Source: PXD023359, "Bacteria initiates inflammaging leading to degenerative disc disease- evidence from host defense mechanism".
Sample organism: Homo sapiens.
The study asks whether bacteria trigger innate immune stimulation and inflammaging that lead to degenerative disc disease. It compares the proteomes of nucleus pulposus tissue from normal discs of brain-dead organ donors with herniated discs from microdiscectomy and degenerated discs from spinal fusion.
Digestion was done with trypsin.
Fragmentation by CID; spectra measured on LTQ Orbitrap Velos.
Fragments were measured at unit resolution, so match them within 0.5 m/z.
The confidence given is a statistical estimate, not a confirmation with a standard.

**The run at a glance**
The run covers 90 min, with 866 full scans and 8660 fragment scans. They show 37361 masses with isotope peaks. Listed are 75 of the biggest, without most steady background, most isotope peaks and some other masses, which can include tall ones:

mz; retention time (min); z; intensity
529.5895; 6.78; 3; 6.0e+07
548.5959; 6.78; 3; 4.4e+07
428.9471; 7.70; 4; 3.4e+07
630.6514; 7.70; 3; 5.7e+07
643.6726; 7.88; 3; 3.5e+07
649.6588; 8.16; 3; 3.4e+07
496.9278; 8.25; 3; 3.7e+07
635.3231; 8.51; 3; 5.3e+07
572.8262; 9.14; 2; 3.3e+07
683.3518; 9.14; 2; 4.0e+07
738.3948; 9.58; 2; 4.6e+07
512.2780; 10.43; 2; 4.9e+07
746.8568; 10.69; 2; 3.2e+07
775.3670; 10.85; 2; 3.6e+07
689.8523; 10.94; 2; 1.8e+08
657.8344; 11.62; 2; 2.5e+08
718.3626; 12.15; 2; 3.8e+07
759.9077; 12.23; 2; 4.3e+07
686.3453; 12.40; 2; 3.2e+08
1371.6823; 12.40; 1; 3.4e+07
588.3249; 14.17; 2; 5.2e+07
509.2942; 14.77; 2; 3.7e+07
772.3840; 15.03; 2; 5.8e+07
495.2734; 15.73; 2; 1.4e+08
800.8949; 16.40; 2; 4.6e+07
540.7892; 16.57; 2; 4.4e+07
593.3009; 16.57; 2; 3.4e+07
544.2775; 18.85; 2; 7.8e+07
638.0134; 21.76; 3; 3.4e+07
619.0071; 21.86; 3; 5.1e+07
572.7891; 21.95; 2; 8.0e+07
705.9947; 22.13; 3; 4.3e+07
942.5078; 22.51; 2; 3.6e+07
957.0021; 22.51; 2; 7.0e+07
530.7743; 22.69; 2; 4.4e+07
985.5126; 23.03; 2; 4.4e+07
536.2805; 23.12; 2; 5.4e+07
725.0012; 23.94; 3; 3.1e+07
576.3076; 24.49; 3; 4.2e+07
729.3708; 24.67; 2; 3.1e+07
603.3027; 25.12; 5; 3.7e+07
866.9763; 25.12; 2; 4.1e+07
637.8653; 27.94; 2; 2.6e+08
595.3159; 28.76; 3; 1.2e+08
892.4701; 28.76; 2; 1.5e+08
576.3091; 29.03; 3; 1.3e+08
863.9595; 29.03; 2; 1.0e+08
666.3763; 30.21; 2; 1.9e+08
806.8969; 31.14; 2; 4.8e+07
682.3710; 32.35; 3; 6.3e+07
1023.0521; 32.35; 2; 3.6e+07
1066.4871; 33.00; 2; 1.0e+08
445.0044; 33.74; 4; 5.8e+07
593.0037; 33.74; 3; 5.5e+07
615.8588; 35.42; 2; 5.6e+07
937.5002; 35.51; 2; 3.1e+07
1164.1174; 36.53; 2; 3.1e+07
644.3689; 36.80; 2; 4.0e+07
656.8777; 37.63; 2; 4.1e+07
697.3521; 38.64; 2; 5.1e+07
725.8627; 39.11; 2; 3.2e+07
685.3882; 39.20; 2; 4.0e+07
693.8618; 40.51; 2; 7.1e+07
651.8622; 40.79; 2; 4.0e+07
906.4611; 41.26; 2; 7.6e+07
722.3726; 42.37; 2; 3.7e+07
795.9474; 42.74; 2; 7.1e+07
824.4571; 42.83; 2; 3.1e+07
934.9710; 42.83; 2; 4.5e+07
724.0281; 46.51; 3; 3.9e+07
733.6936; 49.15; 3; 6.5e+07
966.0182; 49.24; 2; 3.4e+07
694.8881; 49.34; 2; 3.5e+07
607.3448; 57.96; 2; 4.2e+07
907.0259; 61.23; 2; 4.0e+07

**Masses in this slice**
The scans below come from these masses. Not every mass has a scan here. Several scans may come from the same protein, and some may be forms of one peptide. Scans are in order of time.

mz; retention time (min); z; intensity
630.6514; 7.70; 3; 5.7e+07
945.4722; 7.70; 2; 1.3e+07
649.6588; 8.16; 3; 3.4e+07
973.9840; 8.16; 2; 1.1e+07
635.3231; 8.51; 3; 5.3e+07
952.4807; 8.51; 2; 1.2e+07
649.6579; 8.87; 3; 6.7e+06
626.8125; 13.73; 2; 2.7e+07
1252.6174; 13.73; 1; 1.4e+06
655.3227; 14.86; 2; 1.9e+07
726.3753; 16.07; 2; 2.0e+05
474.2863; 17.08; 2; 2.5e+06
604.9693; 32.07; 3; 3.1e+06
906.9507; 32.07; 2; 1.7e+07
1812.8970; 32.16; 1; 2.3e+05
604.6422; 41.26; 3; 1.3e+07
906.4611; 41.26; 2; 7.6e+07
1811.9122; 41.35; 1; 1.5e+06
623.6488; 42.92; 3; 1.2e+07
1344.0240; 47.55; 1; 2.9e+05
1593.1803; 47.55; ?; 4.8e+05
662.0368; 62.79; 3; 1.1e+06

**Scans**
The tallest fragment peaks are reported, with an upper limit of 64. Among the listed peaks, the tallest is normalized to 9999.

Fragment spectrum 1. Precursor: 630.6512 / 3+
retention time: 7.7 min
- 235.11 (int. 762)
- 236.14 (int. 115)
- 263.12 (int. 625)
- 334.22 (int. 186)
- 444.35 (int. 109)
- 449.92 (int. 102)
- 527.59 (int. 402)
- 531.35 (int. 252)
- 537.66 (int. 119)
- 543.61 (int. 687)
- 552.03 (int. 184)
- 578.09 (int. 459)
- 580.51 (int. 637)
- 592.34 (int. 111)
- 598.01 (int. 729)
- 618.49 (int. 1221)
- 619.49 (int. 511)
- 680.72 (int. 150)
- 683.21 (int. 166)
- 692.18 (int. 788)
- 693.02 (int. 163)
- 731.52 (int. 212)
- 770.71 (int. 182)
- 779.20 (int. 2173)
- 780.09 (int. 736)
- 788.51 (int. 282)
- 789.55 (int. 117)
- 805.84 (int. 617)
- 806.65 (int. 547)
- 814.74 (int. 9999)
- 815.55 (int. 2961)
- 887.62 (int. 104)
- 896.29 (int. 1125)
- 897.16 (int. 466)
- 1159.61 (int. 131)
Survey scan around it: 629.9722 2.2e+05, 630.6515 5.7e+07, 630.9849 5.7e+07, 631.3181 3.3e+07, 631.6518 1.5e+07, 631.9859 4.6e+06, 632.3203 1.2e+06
Candidate peptides:
#1 VYAC(pam)EVTHQGLSSPVTK [0.99]
Fragment matches: 235.11 (a2), 263.12 (b2), 334.22 (b3), 444.35 (y4), 527.59 (y10 2+), 531.35 (y5), 578.09 (y11 2+), 580.51 (b10 2+), 598.01 (y16 3+), 618.49 (y6 or y12-H2O 2+), 692.18 (y13 2+), 731.52 (y7), 779.20 (y14 2+), 788.51 (y8), 789.55 (y8 isotope), 814.74 (y15 2+), 896.29 (y16 2+), 1159.61 (b10)

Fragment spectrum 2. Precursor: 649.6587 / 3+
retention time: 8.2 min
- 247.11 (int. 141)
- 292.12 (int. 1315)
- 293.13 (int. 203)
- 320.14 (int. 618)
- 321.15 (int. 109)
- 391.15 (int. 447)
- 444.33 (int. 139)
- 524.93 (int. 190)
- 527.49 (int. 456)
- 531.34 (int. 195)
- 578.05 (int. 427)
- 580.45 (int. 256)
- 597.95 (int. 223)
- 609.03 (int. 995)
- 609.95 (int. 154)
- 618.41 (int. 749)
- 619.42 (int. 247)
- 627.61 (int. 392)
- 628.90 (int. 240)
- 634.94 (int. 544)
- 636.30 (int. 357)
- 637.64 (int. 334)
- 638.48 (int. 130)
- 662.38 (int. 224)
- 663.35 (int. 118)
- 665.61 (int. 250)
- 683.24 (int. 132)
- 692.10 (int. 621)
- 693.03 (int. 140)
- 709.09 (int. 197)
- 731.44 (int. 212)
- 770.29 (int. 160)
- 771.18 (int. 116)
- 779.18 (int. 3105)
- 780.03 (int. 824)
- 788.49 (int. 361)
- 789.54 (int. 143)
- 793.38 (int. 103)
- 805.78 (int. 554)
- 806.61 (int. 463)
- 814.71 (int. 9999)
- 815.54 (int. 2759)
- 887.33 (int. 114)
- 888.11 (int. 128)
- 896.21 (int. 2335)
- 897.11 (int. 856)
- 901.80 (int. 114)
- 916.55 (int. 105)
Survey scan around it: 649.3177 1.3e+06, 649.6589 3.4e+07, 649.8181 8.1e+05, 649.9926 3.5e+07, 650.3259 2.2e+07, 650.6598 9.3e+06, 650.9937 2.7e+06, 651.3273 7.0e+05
Relative to scan 1, the neutral mass is about 57.02 Da heavier. Shared peaks include scan 1's y7, y8, y10 2+, y11 2+, y13 2+, y14 2+, y15 2+ and y16 2+. Moved by the same mass, divided by the ion's charge: scan 1's b2 to 320.14, b3 to 391.15, b10 2+ to 609.03.
Candidate peptides:
#1 (cam)-VYAC(pam)EVTHQGLSSPVTK [0.85]
Fragment matches: 292.12 (a2), 320.14 (b2), 391.15 (b3), 527.49 (y10 2+), 578.05 (y11 2+), 580.45 (b9 2+), 609.03 (b10 2+), 627.61 (y12 2+), 665.61 (b11 2+), 692.10 (y13 2+), 731.44 (y7), 779.18 (y14 2+), 788.49 (y8), 789.54 (y8 isotope), 814.71 (y15 2+), 896.21 (y16 2+)

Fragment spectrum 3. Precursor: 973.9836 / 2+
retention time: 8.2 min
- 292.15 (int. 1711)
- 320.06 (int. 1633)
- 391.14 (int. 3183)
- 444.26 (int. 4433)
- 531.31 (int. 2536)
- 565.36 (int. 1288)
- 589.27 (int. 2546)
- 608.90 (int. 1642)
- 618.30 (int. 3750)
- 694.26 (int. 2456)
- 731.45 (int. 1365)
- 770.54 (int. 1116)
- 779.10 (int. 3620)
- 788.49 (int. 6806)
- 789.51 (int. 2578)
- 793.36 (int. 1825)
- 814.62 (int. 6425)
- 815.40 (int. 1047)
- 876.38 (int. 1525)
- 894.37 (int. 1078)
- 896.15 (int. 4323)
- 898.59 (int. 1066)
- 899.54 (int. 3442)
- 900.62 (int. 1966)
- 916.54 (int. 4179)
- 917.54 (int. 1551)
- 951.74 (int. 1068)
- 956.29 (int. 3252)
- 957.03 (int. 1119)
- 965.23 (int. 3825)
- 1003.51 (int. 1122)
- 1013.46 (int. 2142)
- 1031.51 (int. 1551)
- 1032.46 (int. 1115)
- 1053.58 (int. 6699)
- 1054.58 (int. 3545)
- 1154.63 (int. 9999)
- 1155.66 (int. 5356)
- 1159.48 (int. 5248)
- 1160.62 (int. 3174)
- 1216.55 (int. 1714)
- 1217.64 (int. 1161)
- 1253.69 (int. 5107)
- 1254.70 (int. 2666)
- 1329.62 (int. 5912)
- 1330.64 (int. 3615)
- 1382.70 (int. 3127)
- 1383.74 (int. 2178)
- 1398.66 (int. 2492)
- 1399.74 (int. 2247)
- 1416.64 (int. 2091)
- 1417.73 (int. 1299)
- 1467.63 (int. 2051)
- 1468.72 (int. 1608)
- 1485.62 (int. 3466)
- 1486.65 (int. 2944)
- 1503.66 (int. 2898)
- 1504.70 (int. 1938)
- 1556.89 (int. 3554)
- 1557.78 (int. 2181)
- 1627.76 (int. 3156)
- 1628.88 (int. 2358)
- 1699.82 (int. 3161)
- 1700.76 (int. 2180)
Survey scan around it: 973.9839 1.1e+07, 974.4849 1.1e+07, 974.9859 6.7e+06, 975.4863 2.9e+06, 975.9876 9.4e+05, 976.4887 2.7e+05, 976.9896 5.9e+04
Same neutral mass as scan 2, in a different charge state and at about the same time. The peaks in common include scan 2's b2, b3, b10 2+, y7, y8, y14 2+, y15 2+ and y16 2+.
Candidate peptides:
#1 (cam)-VYAC(pam)EVTHQGLSSPVTK [0.85]
Fragment matches: 292.15 (a2), 320.06 (b2), 391.14 (b3), 444.26 (y4), 531.31 (y5), 565.36 (b4), 608.90 (b10 2+), 618.30 (y6), 694.26 (b5), 731.45 (y7), 779.10 (y14 2+), 788.49 (y8), 789.51 (y8 isotope), 793.36 (b6), 814.62 (y15 2+), 876.38 (b7-H2O), 894.37 (b7), 896.15 (y16 2+), 898.59 (y9-H2O), 916.54 (y9), 917.54 (y9 isotope), 965.23 (precursor-H2O 2+), 1003.51 (a8), 1013.46 (b8-H2O), 1031.51 (b8), 1032.46 (b8 isotope), 1053.58 (y10), 1054.58 (y10 isotope), 1154.63 (y11), 1155.66 (y11 isotope), 1159.48 (b9), 1160.62 (b9 isotope), 1216.55 (b10), 1217.64 (b10 isotope), 1253.69 (y12), 1254.70 (y12 isotope), 1329.62 (b11), 1330.64 (b11 isotope), 1382.70 (y13), 1383.74 (y13 isotope), 1398.66 (b12-H2O), 1399.74 (b12-H2O isotope), 1416.64 (b12), 1417.73 (b12 isotope), 1503.66 (b13), 1504.70 (b13 isotope), 1556.89 (y14), 1557.78 (y14 isotope), 1627.76 (y15), 1628.88 (y15 isotope), 1699.82 (b15), 1700.76 (b15 isotope)

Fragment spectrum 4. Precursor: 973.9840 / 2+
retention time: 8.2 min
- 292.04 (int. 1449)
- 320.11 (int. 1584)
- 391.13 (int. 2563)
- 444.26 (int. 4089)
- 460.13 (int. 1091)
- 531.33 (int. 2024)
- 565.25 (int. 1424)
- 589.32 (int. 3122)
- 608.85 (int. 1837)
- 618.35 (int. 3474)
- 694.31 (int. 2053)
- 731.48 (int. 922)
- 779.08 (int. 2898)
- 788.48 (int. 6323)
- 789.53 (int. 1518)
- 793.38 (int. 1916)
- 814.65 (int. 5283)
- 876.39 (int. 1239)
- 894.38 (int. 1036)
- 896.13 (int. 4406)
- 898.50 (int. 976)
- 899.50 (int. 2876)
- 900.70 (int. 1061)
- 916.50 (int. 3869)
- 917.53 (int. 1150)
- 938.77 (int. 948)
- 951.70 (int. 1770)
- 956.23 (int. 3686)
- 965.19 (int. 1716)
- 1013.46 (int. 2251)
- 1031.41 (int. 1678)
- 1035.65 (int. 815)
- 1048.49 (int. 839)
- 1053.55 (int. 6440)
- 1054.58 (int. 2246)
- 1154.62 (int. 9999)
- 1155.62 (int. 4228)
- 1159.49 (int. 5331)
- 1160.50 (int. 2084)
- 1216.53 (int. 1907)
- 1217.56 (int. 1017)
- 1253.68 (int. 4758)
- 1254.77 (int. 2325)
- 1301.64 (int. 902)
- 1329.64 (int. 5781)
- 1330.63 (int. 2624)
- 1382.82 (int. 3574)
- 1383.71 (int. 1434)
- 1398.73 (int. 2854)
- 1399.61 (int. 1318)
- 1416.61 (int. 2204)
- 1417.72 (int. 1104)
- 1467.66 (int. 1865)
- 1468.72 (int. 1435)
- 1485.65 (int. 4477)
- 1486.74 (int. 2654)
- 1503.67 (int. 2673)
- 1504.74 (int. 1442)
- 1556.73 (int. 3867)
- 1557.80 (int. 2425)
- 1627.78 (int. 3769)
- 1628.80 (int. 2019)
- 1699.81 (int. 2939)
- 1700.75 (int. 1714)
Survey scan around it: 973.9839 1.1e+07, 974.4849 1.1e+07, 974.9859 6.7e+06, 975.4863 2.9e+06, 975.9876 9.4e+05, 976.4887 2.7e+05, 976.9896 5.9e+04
The same precursor as scan 3 and at about the same time. The peaks in common include scan 3's y11, y12, y13, y14, y14 2+, y15, y15 2+ and y16 2+.
Candidate peptides:
#1 (cam)-VYAC(pam)EVTHQGLSSPVTK [0.85]
Fragment matches: 292.04 (a2), 320.11 (b2), 391.13 (b3), 444.26 (y4), 531.33 (y5), 565.25 (b4), 608.85 (b10 2+), 618.35 (y6), 694.31 (b5), 731.48 (y7), 779.08 (y14 2+), 788.48 (y8), 789.53 (y8 isotope), 793.38 (b6), 814.65 (y15 2+), 876.39 (b7-H2O), 894.38 (b7), 896.13 (y16 2+), 898.50 (y9-H2O), 899.50 (y9-NH3), 916.50 (y9), 917.53 (y9 isotope), 965.19 (precursor-H2O 2+), 1013.46 (b8-H2O), 1031.41 (b8), 1035.65 (y10-H2O), 1053.55 (y10), 1054.58 (y10 isotope), 1154.62 (y11), 1155.62 (y11 isotope), 1159.49 (b9), 1160.50 (b9 isotope), 1216.53 (b10), 1217.56 (b10 isotope), 1253.68 (y12), 1254.77 (y12 isotope), 1301.64 (a11), 1329.64 (b11), 1330.63 (b11 isotope), 1382.82 (y13), 1383.71 (y13 isotope), 1398.73 (b12-H2O), 1416.61 (b12), 1417.72 (b12 isotope), 1485.65 (b13-H2O), 1486.74 (b13-H2O isotope), 1503.67 (b13), 1504.74 (b13 isotope), 1556.73 (y14), 1557.80 (y14 isotope), 1627.78 (y15), 1628.80 (y15 isotope), 1699.81 (b15), 1700.75 (b15 isotope)

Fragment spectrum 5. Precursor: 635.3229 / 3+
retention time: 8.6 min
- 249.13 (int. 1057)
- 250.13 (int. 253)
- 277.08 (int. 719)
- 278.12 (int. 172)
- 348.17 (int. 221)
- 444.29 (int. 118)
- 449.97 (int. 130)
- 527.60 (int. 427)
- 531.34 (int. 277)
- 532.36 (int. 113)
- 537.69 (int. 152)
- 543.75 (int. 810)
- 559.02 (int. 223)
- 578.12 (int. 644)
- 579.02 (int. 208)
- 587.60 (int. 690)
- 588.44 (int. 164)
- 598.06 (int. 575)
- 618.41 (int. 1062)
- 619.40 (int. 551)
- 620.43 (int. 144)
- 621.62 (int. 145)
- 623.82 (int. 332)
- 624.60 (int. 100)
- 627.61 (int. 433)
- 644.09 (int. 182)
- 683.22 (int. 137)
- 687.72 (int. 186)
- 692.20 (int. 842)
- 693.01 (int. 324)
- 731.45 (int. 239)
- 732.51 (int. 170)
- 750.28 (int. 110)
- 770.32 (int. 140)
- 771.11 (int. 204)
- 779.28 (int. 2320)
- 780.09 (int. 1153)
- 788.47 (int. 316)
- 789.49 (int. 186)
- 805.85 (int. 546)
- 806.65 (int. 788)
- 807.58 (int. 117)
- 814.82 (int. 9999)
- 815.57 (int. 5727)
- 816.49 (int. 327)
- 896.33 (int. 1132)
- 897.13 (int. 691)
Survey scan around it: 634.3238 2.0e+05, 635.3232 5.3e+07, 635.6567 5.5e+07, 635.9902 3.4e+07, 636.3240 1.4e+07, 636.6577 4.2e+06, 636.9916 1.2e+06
Candidate peptides: not identified

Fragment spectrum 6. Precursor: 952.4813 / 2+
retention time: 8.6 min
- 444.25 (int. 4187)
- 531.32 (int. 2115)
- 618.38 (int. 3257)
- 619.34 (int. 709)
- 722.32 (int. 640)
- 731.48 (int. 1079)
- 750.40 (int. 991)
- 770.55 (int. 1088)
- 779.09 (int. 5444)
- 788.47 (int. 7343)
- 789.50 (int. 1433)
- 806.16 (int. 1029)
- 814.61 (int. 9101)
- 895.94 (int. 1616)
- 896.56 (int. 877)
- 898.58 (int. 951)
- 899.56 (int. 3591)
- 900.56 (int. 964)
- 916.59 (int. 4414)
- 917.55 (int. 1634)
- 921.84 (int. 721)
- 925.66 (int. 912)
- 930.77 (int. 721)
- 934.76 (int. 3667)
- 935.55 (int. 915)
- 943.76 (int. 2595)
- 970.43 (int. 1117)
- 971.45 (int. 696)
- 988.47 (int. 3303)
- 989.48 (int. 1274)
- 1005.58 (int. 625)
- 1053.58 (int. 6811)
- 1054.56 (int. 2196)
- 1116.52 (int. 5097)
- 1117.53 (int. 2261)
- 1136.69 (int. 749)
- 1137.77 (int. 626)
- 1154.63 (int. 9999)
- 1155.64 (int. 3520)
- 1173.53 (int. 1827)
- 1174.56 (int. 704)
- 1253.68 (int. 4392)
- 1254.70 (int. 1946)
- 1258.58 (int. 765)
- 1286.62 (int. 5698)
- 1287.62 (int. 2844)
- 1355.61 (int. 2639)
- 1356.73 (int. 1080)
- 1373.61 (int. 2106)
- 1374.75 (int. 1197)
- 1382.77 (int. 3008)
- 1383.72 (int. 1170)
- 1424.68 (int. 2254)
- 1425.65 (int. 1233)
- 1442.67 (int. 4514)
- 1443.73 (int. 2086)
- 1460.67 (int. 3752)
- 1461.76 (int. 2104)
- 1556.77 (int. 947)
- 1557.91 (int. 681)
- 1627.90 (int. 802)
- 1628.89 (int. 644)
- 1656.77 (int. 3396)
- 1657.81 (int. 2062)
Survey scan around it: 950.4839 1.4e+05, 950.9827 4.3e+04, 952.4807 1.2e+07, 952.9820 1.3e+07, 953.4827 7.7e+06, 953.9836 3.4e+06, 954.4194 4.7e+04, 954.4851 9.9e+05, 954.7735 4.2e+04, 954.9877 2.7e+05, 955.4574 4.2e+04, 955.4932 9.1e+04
Candidate peptides: no reliable match

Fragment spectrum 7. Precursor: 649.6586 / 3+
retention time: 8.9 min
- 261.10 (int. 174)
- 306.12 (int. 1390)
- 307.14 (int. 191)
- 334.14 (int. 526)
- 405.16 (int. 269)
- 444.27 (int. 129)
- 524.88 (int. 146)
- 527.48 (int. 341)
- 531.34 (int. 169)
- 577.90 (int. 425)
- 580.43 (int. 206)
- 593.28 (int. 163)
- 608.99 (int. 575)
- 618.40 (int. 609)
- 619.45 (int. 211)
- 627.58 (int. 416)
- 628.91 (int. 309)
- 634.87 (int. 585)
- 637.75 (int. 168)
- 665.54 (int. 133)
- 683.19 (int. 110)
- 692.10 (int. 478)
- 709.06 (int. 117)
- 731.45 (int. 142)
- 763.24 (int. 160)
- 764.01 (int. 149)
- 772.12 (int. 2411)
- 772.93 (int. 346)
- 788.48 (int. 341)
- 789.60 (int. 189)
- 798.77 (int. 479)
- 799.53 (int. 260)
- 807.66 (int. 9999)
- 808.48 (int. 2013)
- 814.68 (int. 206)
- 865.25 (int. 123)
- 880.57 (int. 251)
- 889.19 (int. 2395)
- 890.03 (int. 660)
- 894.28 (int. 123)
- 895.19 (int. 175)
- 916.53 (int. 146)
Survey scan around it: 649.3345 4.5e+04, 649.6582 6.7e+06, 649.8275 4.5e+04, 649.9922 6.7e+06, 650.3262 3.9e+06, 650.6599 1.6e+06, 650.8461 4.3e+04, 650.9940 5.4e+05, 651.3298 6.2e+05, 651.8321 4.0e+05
Candidate peptides:
#1 (cam)-VYAC(pam)EVTHQGLSSPVTK [0.30]
Fragment matches: 527.48 (y10 2+), 577.90 (y11 2+), 580.43 (b9 2+), 608.99 (b10 2+), 627.58 (y12 2+), 692.10 (y13 2+), 788.48 (y8), 789.60 (y8 isotope), 814.68 (y15 2+)

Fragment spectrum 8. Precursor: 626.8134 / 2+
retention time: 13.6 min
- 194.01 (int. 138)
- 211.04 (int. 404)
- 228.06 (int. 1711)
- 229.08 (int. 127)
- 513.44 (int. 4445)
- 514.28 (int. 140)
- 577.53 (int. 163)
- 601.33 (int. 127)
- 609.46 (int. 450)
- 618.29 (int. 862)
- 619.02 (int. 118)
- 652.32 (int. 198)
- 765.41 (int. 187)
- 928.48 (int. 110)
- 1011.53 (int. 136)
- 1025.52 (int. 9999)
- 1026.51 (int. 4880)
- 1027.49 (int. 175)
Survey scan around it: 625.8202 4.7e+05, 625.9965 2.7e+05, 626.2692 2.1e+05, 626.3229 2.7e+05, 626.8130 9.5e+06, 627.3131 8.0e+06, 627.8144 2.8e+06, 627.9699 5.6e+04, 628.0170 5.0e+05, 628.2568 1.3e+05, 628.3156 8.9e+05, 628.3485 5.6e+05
Candidate peptides:
#1 VQPYLDDFQK [0.99]
Fragment matches: 211.04 (b2-NH3), 228.06 (b2), 513.44 (y8 2+), 601.33 (b5), 1025.52 (y8), 1026.51 (y8 isotope)

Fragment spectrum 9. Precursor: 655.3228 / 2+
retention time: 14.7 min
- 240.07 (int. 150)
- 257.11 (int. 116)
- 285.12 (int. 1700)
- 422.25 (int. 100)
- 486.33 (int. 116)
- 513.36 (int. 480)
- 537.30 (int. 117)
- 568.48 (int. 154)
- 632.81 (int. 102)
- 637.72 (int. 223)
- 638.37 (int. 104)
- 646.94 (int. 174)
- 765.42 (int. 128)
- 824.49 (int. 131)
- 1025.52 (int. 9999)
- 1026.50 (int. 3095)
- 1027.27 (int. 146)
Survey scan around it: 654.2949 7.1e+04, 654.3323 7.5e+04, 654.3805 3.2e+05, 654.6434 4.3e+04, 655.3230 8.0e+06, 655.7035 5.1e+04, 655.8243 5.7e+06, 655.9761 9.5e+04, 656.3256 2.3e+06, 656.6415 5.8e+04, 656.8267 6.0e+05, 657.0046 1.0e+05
Candidate peptides:
#1 (cam)-VQPYLDDFQK [0.35]
Fragment matches: 285.12 (b2), 422.25 (y3), 513.36 (y8 2+), 537.30 (y4), 1025.52 (y8), 1026.50 (y8 isotope)

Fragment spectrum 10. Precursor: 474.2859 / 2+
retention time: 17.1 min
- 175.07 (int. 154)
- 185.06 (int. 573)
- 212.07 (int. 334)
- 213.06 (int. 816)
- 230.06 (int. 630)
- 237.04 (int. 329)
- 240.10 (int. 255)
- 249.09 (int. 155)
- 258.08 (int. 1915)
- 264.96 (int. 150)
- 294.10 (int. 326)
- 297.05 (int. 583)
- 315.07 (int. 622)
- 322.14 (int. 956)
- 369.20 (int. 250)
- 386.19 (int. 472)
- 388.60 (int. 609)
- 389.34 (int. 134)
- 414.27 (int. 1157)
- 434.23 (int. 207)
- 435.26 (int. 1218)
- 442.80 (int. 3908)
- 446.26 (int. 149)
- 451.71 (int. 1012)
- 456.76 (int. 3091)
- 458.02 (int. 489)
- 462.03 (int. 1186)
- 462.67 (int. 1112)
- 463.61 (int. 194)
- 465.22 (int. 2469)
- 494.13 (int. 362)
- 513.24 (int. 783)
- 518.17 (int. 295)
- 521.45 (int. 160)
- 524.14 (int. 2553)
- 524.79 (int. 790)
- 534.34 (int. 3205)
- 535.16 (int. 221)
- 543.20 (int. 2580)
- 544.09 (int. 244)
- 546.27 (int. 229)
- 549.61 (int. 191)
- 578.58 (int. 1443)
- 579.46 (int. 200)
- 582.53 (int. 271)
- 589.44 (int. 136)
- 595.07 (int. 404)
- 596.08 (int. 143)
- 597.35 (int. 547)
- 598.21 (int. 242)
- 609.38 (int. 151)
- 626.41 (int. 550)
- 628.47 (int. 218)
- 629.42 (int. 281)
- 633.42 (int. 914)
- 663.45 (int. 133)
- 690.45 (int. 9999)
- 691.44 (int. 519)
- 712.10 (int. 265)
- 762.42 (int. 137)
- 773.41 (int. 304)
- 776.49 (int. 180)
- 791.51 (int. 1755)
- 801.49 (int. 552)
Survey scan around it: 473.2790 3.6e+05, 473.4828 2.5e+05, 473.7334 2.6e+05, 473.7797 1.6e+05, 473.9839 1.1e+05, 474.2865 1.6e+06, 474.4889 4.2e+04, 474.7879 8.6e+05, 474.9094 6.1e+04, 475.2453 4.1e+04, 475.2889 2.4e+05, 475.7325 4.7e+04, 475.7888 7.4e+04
Candidate peptides:
#1 (cam)-VTGVVLFR [0.80]
Fragment matches: 175.07 (y1), 230.06 (a2), 240.10 (b2-H2O), 258.08 (b2), 315.07 (b3), 322.14 (y2), 386.19 (a4), 414.27 (b4), 435.26 (y3), 465.22 (precursor-H2O 2+), 513.24 (b5), 534.34 (y4), 535.16 (y4 isotope), 626.41 (b6), 633.42 (y5), 690.45 (y6), 691.44 (y6 isotope), 791.51 (y7)

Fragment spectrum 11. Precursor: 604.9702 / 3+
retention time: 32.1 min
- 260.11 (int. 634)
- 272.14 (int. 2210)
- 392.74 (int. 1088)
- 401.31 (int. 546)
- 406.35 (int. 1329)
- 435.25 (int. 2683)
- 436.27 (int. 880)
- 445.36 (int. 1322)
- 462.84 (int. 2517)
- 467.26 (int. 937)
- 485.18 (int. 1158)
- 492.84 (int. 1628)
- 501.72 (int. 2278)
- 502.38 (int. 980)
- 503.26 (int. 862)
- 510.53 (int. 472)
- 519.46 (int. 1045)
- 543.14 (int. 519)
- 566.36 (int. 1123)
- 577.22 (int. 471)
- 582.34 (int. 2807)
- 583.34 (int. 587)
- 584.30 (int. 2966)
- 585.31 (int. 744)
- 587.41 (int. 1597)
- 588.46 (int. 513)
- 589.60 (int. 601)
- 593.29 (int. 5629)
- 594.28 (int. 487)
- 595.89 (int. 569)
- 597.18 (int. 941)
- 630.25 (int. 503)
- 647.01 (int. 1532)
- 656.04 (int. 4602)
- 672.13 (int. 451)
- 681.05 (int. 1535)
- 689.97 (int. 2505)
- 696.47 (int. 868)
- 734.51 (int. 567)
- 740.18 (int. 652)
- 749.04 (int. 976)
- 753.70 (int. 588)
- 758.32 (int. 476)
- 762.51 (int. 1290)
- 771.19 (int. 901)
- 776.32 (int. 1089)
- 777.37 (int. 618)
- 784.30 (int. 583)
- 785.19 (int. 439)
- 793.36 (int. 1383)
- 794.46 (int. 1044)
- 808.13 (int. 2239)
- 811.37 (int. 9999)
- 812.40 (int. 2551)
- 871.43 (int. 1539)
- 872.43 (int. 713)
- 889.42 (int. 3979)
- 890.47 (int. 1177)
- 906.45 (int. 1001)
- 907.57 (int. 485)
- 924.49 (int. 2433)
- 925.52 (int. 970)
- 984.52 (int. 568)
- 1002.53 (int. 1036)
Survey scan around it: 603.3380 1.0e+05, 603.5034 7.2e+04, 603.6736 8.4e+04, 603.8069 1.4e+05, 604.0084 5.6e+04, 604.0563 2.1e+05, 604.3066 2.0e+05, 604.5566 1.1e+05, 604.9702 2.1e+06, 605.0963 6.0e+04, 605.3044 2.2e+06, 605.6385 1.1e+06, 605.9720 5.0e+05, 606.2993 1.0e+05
Candidate peptides:
#1 SGTASVVC(pam)LLN(deam)NFYPR [0.85]
#2 SGTASVVC(pam)LLNN(deam)FYPR [0.15]
The doubt is over which residue is modified.
Fragment matches for the leading candidate: 272.14 (y2), 406.35 (y6 2+), 435.25 (y3), 436.27 (y3 isotope), 445.36 (b9 2+), 462.84 (y7 2+), 485.18 (b6-H2O), 492.84 (b10-H2O 2+), 501.72 (b10 2+), 519.46 (y8 2+), 582.34 (y4), 583.34 (y4 isotope), 584.30 (b7-H2O), 585.31 (b7-H2O isotope), 656.04 (y10 2+), 681.05 (b13-H2O 2+), 689.97 (b13 2+), 749.04 (y12 2+), 758.32 (b8-H2O), 762.51 (b14-H2O 2+), 776.32 (b8), 777.37 (b8 isotope), 793.36 (y6-H2O), 811.37 (y6), 812.40 (y6 isotope), 871.43 (b9-H2O), 872.43 (b9-H2O isotope), 889.42 (b9), 890.47 (b9 isotope), 906.45 (y7-H2O), 907.57 (y7-H2O isotope), 924.49 (y7), 925.52 (y7 isotope), 984.52 (b10-H2O), 1002.53 (b10)

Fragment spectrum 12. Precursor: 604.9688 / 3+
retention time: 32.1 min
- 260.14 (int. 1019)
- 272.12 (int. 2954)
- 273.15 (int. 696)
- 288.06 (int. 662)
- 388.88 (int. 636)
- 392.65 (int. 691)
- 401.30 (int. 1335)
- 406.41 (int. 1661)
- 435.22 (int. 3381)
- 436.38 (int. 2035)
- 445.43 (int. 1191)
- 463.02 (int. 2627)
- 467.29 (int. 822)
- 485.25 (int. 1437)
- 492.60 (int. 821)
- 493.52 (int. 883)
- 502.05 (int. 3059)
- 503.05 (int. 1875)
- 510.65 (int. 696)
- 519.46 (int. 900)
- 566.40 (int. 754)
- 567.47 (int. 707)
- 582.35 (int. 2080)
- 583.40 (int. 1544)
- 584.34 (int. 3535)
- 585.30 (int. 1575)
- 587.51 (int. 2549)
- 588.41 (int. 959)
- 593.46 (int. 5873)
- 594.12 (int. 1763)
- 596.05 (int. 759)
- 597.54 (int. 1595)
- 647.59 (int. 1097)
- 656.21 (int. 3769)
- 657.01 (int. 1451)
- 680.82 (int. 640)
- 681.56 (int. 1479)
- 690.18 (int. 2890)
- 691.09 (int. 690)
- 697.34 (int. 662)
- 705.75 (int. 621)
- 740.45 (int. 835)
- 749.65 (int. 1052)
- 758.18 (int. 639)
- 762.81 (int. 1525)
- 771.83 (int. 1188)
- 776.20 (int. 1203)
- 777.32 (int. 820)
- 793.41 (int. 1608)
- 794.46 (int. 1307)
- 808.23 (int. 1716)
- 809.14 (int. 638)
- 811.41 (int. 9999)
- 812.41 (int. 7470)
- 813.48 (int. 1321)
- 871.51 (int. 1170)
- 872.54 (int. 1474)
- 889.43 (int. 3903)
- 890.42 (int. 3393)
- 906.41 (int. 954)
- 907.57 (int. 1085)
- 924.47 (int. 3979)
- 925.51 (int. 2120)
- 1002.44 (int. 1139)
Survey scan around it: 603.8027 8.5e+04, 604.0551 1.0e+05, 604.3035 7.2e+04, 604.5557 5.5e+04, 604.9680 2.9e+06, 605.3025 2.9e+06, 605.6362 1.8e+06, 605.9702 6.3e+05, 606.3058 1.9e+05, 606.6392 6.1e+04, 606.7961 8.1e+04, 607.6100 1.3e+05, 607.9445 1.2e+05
Same precursor as scan 11 and at about the same time. A modification may sit on another residue here, which would move the fragments between the two sites. The peaks in common include scan 11's y2, y3, y4, y6, y6 2+, y7, y8 2+ and y10 2+.
Candidate peptides:
#1 SGTASVVC(pam)LLNN(deam)FYPR [0.85]
#2 SGTASVVC(pam)LLN(deam)NFYPR [0.10]
The doubt is over which residue is modified.
Fragment matches for the leading candidate: 272.12 (y2), 388.88 (b8 2+), 406.41 (y6 2+), 435.22 (y3), 445.43 (b9 2+), 485.25 (b6-H2O), 502.05 (b10 2+), 519.46 (y8 2+), 582.35 (y4), 584.34 (b7-H2O), 585.30 (b7-H2O isotope), 656.21 (y10 2+), 680.82 (b13-H2O 2+), 697.34 (y5), 771.83 (b14 2+), 811.41 (y6), 889.43 (b9), 906.41 (y7-H2O), 924.47 (y7), 925.51 (y7 isotope), 1002.44 (b10)

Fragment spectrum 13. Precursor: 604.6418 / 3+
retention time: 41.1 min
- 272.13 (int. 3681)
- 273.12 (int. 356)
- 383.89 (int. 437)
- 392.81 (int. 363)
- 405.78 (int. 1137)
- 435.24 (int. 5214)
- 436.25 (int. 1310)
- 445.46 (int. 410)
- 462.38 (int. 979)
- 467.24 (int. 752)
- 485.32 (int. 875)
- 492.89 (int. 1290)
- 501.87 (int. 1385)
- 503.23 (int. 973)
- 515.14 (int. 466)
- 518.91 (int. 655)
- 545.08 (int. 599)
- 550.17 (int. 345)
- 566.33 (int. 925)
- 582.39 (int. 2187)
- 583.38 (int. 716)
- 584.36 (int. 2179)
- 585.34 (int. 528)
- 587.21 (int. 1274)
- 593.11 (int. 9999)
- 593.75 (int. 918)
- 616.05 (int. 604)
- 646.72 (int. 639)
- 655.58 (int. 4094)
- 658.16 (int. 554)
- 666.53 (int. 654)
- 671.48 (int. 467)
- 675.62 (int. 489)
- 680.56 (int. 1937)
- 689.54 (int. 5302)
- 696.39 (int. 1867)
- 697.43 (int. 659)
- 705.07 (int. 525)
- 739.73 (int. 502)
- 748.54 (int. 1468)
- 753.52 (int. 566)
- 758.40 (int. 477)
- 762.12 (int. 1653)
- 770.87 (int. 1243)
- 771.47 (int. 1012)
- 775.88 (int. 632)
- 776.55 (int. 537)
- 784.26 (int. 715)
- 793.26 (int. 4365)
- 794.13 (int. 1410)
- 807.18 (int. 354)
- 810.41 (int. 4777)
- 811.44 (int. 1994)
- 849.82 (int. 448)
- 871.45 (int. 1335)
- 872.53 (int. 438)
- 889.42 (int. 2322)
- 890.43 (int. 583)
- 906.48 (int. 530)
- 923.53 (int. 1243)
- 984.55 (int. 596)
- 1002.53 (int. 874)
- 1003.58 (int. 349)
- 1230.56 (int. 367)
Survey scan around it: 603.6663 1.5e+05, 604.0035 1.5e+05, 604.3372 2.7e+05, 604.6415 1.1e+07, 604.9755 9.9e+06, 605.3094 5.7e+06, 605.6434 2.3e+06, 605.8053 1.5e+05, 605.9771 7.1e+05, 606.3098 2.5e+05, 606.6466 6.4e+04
Against scan 12, the neutral mass is about 0.98 Da lighter. Recurring here: scan 12's b9, b9 2+, b10, b10 2+, y2, y3 and y4.
Candidate peptides:
#1 SGTASVVC(pam)LLNNFYPR [0.99]
Fragment matches: 272.13 (y2), 405.78 (y6 2+), 435.24 (y3), 436.25 (y3 isotope), 445.46 (b9 2+), 462.38 (y7 2+), 485.32 (b6-H2O), 492.89 (b10-H2O 2+), 501.87 (b10 2+), 503.23 (b6), 518.91 (y8 2+), 582.39 (y4), 583.38 (y4 isotope), 584.36 (b7-H2O), 585.34 (b7-H2O isotope), 616.05 (b12 2+), 655.58 (y10 2+), 680.56 (b13-H2O 2+), 689.54 (b13 2+), 696.39 (y5), 697.43 (y5 isotope), 705.07 (y11 2+), 748.54 (y12 2+), 758.40 (b8-H2O), 762.12 (b14-H2O 2+), 770.87 (b14 2+), 810.41 (y6), 811.44 (y6 isotope), 871.45 (b9-H2O), 872.53 (b9-H2O isotope), 889.42 (b9), 890.43 (b9 isotope), 906.48 (y7-NH3), 923.53 (y7), 984.55 (b10-H2O), 1002.53 (b10), 1003.58 (b10 isotope), 1230.56 (b12)

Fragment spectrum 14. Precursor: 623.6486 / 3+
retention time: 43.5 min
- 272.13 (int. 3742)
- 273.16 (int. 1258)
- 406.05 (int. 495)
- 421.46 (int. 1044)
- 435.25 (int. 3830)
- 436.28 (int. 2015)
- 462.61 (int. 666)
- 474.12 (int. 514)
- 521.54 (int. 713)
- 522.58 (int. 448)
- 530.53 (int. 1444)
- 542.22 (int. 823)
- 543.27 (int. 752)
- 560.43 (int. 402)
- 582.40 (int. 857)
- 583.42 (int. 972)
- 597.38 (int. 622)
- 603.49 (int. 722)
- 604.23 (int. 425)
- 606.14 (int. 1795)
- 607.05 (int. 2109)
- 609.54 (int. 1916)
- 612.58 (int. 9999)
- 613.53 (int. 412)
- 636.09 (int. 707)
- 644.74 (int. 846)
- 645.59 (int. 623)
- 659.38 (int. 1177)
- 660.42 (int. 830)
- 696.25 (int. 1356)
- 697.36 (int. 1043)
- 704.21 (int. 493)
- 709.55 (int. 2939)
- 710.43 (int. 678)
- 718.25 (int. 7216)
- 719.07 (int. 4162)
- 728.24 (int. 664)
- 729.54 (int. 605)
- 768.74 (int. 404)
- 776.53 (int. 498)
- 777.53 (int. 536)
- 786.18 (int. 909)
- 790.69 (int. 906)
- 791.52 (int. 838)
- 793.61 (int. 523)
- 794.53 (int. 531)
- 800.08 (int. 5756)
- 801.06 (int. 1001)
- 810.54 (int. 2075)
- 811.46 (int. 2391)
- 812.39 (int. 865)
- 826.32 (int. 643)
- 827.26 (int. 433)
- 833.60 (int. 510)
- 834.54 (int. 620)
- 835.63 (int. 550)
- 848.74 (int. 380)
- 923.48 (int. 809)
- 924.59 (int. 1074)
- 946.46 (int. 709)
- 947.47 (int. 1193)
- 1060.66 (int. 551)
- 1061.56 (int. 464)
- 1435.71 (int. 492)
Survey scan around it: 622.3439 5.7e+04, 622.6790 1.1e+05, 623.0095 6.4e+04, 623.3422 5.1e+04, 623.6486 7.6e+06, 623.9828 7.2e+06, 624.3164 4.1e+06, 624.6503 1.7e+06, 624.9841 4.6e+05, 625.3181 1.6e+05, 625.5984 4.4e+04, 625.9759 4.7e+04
Against scan 13, the neutral mass is about 57.02 Da heavier. Shared peaks include scan 13's y2, y3, y4, y5, y6 and y7. Moved by the same mass, divided by the ion's charge: scan 13's b6 to 560.43, b9 to 946.46, b10 2+ to 530.53, b12 2+ to 644.74, b13 2+ to 718.25.
Candidate peptides:
#1 (cam)-SGTASVVC(pam)LLNNFYPR [0.50]
Fragment matches: 272.13 (y2), 435.25 (y3), 530.53 (b10 2+), 542.22 (b6-H2O), 560.43 (b6), 582.40 (y4), 606.14 (y9 2+), 644.74 (b12 2+), 659.38 (b7), 696.25 (y5), 718.25 (b13 2+), 790.69 (b14-H2O 2+), 810.54 (y6), 834.54 (y14 2+), 923.48 (y7), 946.46 (b9)

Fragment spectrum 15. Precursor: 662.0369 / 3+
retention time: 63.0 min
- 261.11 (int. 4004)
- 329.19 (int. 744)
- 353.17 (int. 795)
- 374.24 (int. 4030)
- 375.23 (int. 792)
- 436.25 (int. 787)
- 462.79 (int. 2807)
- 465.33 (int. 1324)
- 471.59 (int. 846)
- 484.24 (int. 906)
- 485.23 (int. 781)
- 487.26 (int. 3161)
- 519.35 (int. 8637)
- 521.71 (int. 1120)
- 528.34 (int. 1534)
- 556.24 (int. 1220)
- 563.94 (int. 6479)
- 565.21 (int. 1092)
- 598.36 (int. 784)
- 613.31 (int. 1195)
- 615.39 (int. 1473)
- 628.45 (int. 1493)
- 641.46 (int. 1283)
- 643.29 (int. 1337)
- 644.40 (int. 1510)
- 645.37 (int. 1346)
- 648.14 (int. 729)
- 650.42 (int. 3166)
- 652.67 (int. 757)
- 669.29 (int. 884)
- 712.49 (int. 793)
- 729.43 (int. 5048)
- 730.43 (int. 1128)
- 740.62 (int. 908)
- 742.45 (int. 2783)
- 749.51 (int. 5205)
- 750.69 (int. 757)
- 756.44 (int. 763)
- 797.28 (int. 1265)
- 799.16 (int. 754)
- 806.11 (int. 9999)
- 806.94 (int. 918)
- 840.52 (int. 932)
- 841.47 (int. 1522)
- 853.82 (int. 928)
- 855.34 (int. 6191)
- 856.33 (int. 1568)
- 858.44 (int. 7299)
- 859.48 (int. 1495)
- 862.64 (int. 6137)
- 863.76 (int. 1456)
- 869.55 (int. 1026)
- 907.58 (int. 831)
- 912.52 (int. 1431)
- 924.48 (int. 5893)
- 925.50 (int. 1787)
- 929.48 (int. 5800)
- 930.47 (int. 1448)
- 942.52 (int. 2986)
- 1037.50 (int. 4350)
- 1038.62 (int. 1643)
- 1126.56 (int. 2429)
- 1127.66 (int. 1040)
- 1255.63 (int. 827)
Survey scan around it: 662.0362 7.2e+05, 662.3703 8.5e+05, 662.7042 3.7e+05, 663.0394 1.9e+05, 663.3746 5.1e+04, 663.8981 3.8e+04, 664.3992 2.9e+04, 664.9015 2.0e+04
Candidate peptides:
#1 DKKDETLVWEALVKPGR [0.80]
Fragment matches: 329.19 (y3), 465.33 (b8 2+), 487.26 (b4), 528.34 (y9 2+), 556.24 (y5), 598.36 (b5-H2O), 669.29 (y6), 740.62 (y7), 749.51 (y13 2+), 869.55 (y8), 929.48 (b8), 930.47 (b8 isotope)

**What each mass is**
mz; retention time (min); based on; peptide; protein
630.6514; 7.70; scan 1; VYAC(pam)EVTHQGLSSPVTK; Immunoglobulin kappa light chain (P0DOX7) (or a close relative)
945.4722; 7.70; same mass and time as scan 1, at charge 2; VYAC(pam)EVTHQGLSSPVTK; Immunoglobulin kappa light chain (P0DOX7) (or a close relative)
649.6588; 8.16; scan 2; (cam)-VYAC(pam)EVTHQGLSSPVTK; Immunoglobulin kappa light chain (P0DOX7) (or a close relative)
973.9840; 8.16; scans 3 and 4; (cam)-VYAC(pam)EVTHQGLSSPVTK; Immunoglobulin kappa light chain (P0DOX7) (or a close relative)
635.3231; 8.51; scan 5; not assigned; -
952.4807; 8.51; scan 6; not assigned; -
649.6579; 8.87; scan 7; (cam)-VYAC(pam)EVTHQGLSSPVTK (only a guess); Immunoglobulin kappa light chain (P0DOX7) (or a close relative), if the peptide is right
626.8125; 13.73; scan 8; VQPYLDDFQK; APOA1
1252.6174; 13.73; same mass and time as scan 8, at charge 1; VQPYLDDFQK; APOA1
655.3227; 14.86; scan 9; (cam)-VQPYLDDFQK (only a guess); APOA1, if the peptide is right
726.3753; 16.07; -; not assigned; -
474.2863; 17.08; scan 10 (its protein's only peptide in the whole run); (cam)-VTGVVLFR (uncertain); SOD3, if the peptide is right (rests on one peptide)
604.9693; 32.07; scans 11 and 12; SGTASVVC(pam)LLNN(deam)FYPR (site uncertain); Immunoglobulin kappa light chain (P0DOX7) (or a close relative)
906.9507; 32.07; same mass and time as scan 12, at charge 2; SGTASVVC(pam)LLNN(deam)FYPR (site uncertain); Immunoglobulin kappa light chain (P0DOX7) (or a close relative)
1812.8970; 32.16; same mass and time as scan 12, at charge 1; SGTASVVC(pam)LLNN(deam)FYPR (site uncertain); Immunoglobulin kappa light chain (P0DOX7) (or a close relative)
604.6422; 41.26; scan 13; SGTASVVC(pam)LLNNFYPR; Immunoglobulin kappa light chain (P0DOX7) (or a close relative)
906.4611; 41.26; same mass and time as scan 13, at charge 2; SGTASVVC(pam)LLNNFYPR; Immunoglobulin kappa light chain (P0DOX7) (or a close relative)
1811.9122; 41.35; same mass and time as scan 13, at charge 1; SGTASVVC(pam)LLNNFYPR; Immunoglobulin kappa light chain (P0DOX7) (or a close relative)
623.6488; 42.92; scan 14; (cam)-SGTASVVC(pam)LLNNFYPR (uncertain); Immunoglobulin kappa light chain (P0DOX7) (or a close relative), if the peptide is right
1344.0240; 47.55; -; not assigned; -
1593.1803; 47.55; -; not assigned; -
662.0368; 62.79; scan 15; DKKDETLVWEALVKPGR (uncertain); -

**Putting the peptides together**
- Scans 1, 2, 3, 4, 11, 12 and 13: 2 peptides of Immunoglobulin kappa light chain (P0DOX7). These scans cover residues 127-142 and 191-207 of its 214 residues. Each could also come from a close relative. Scans 7 and 14 may belong here too.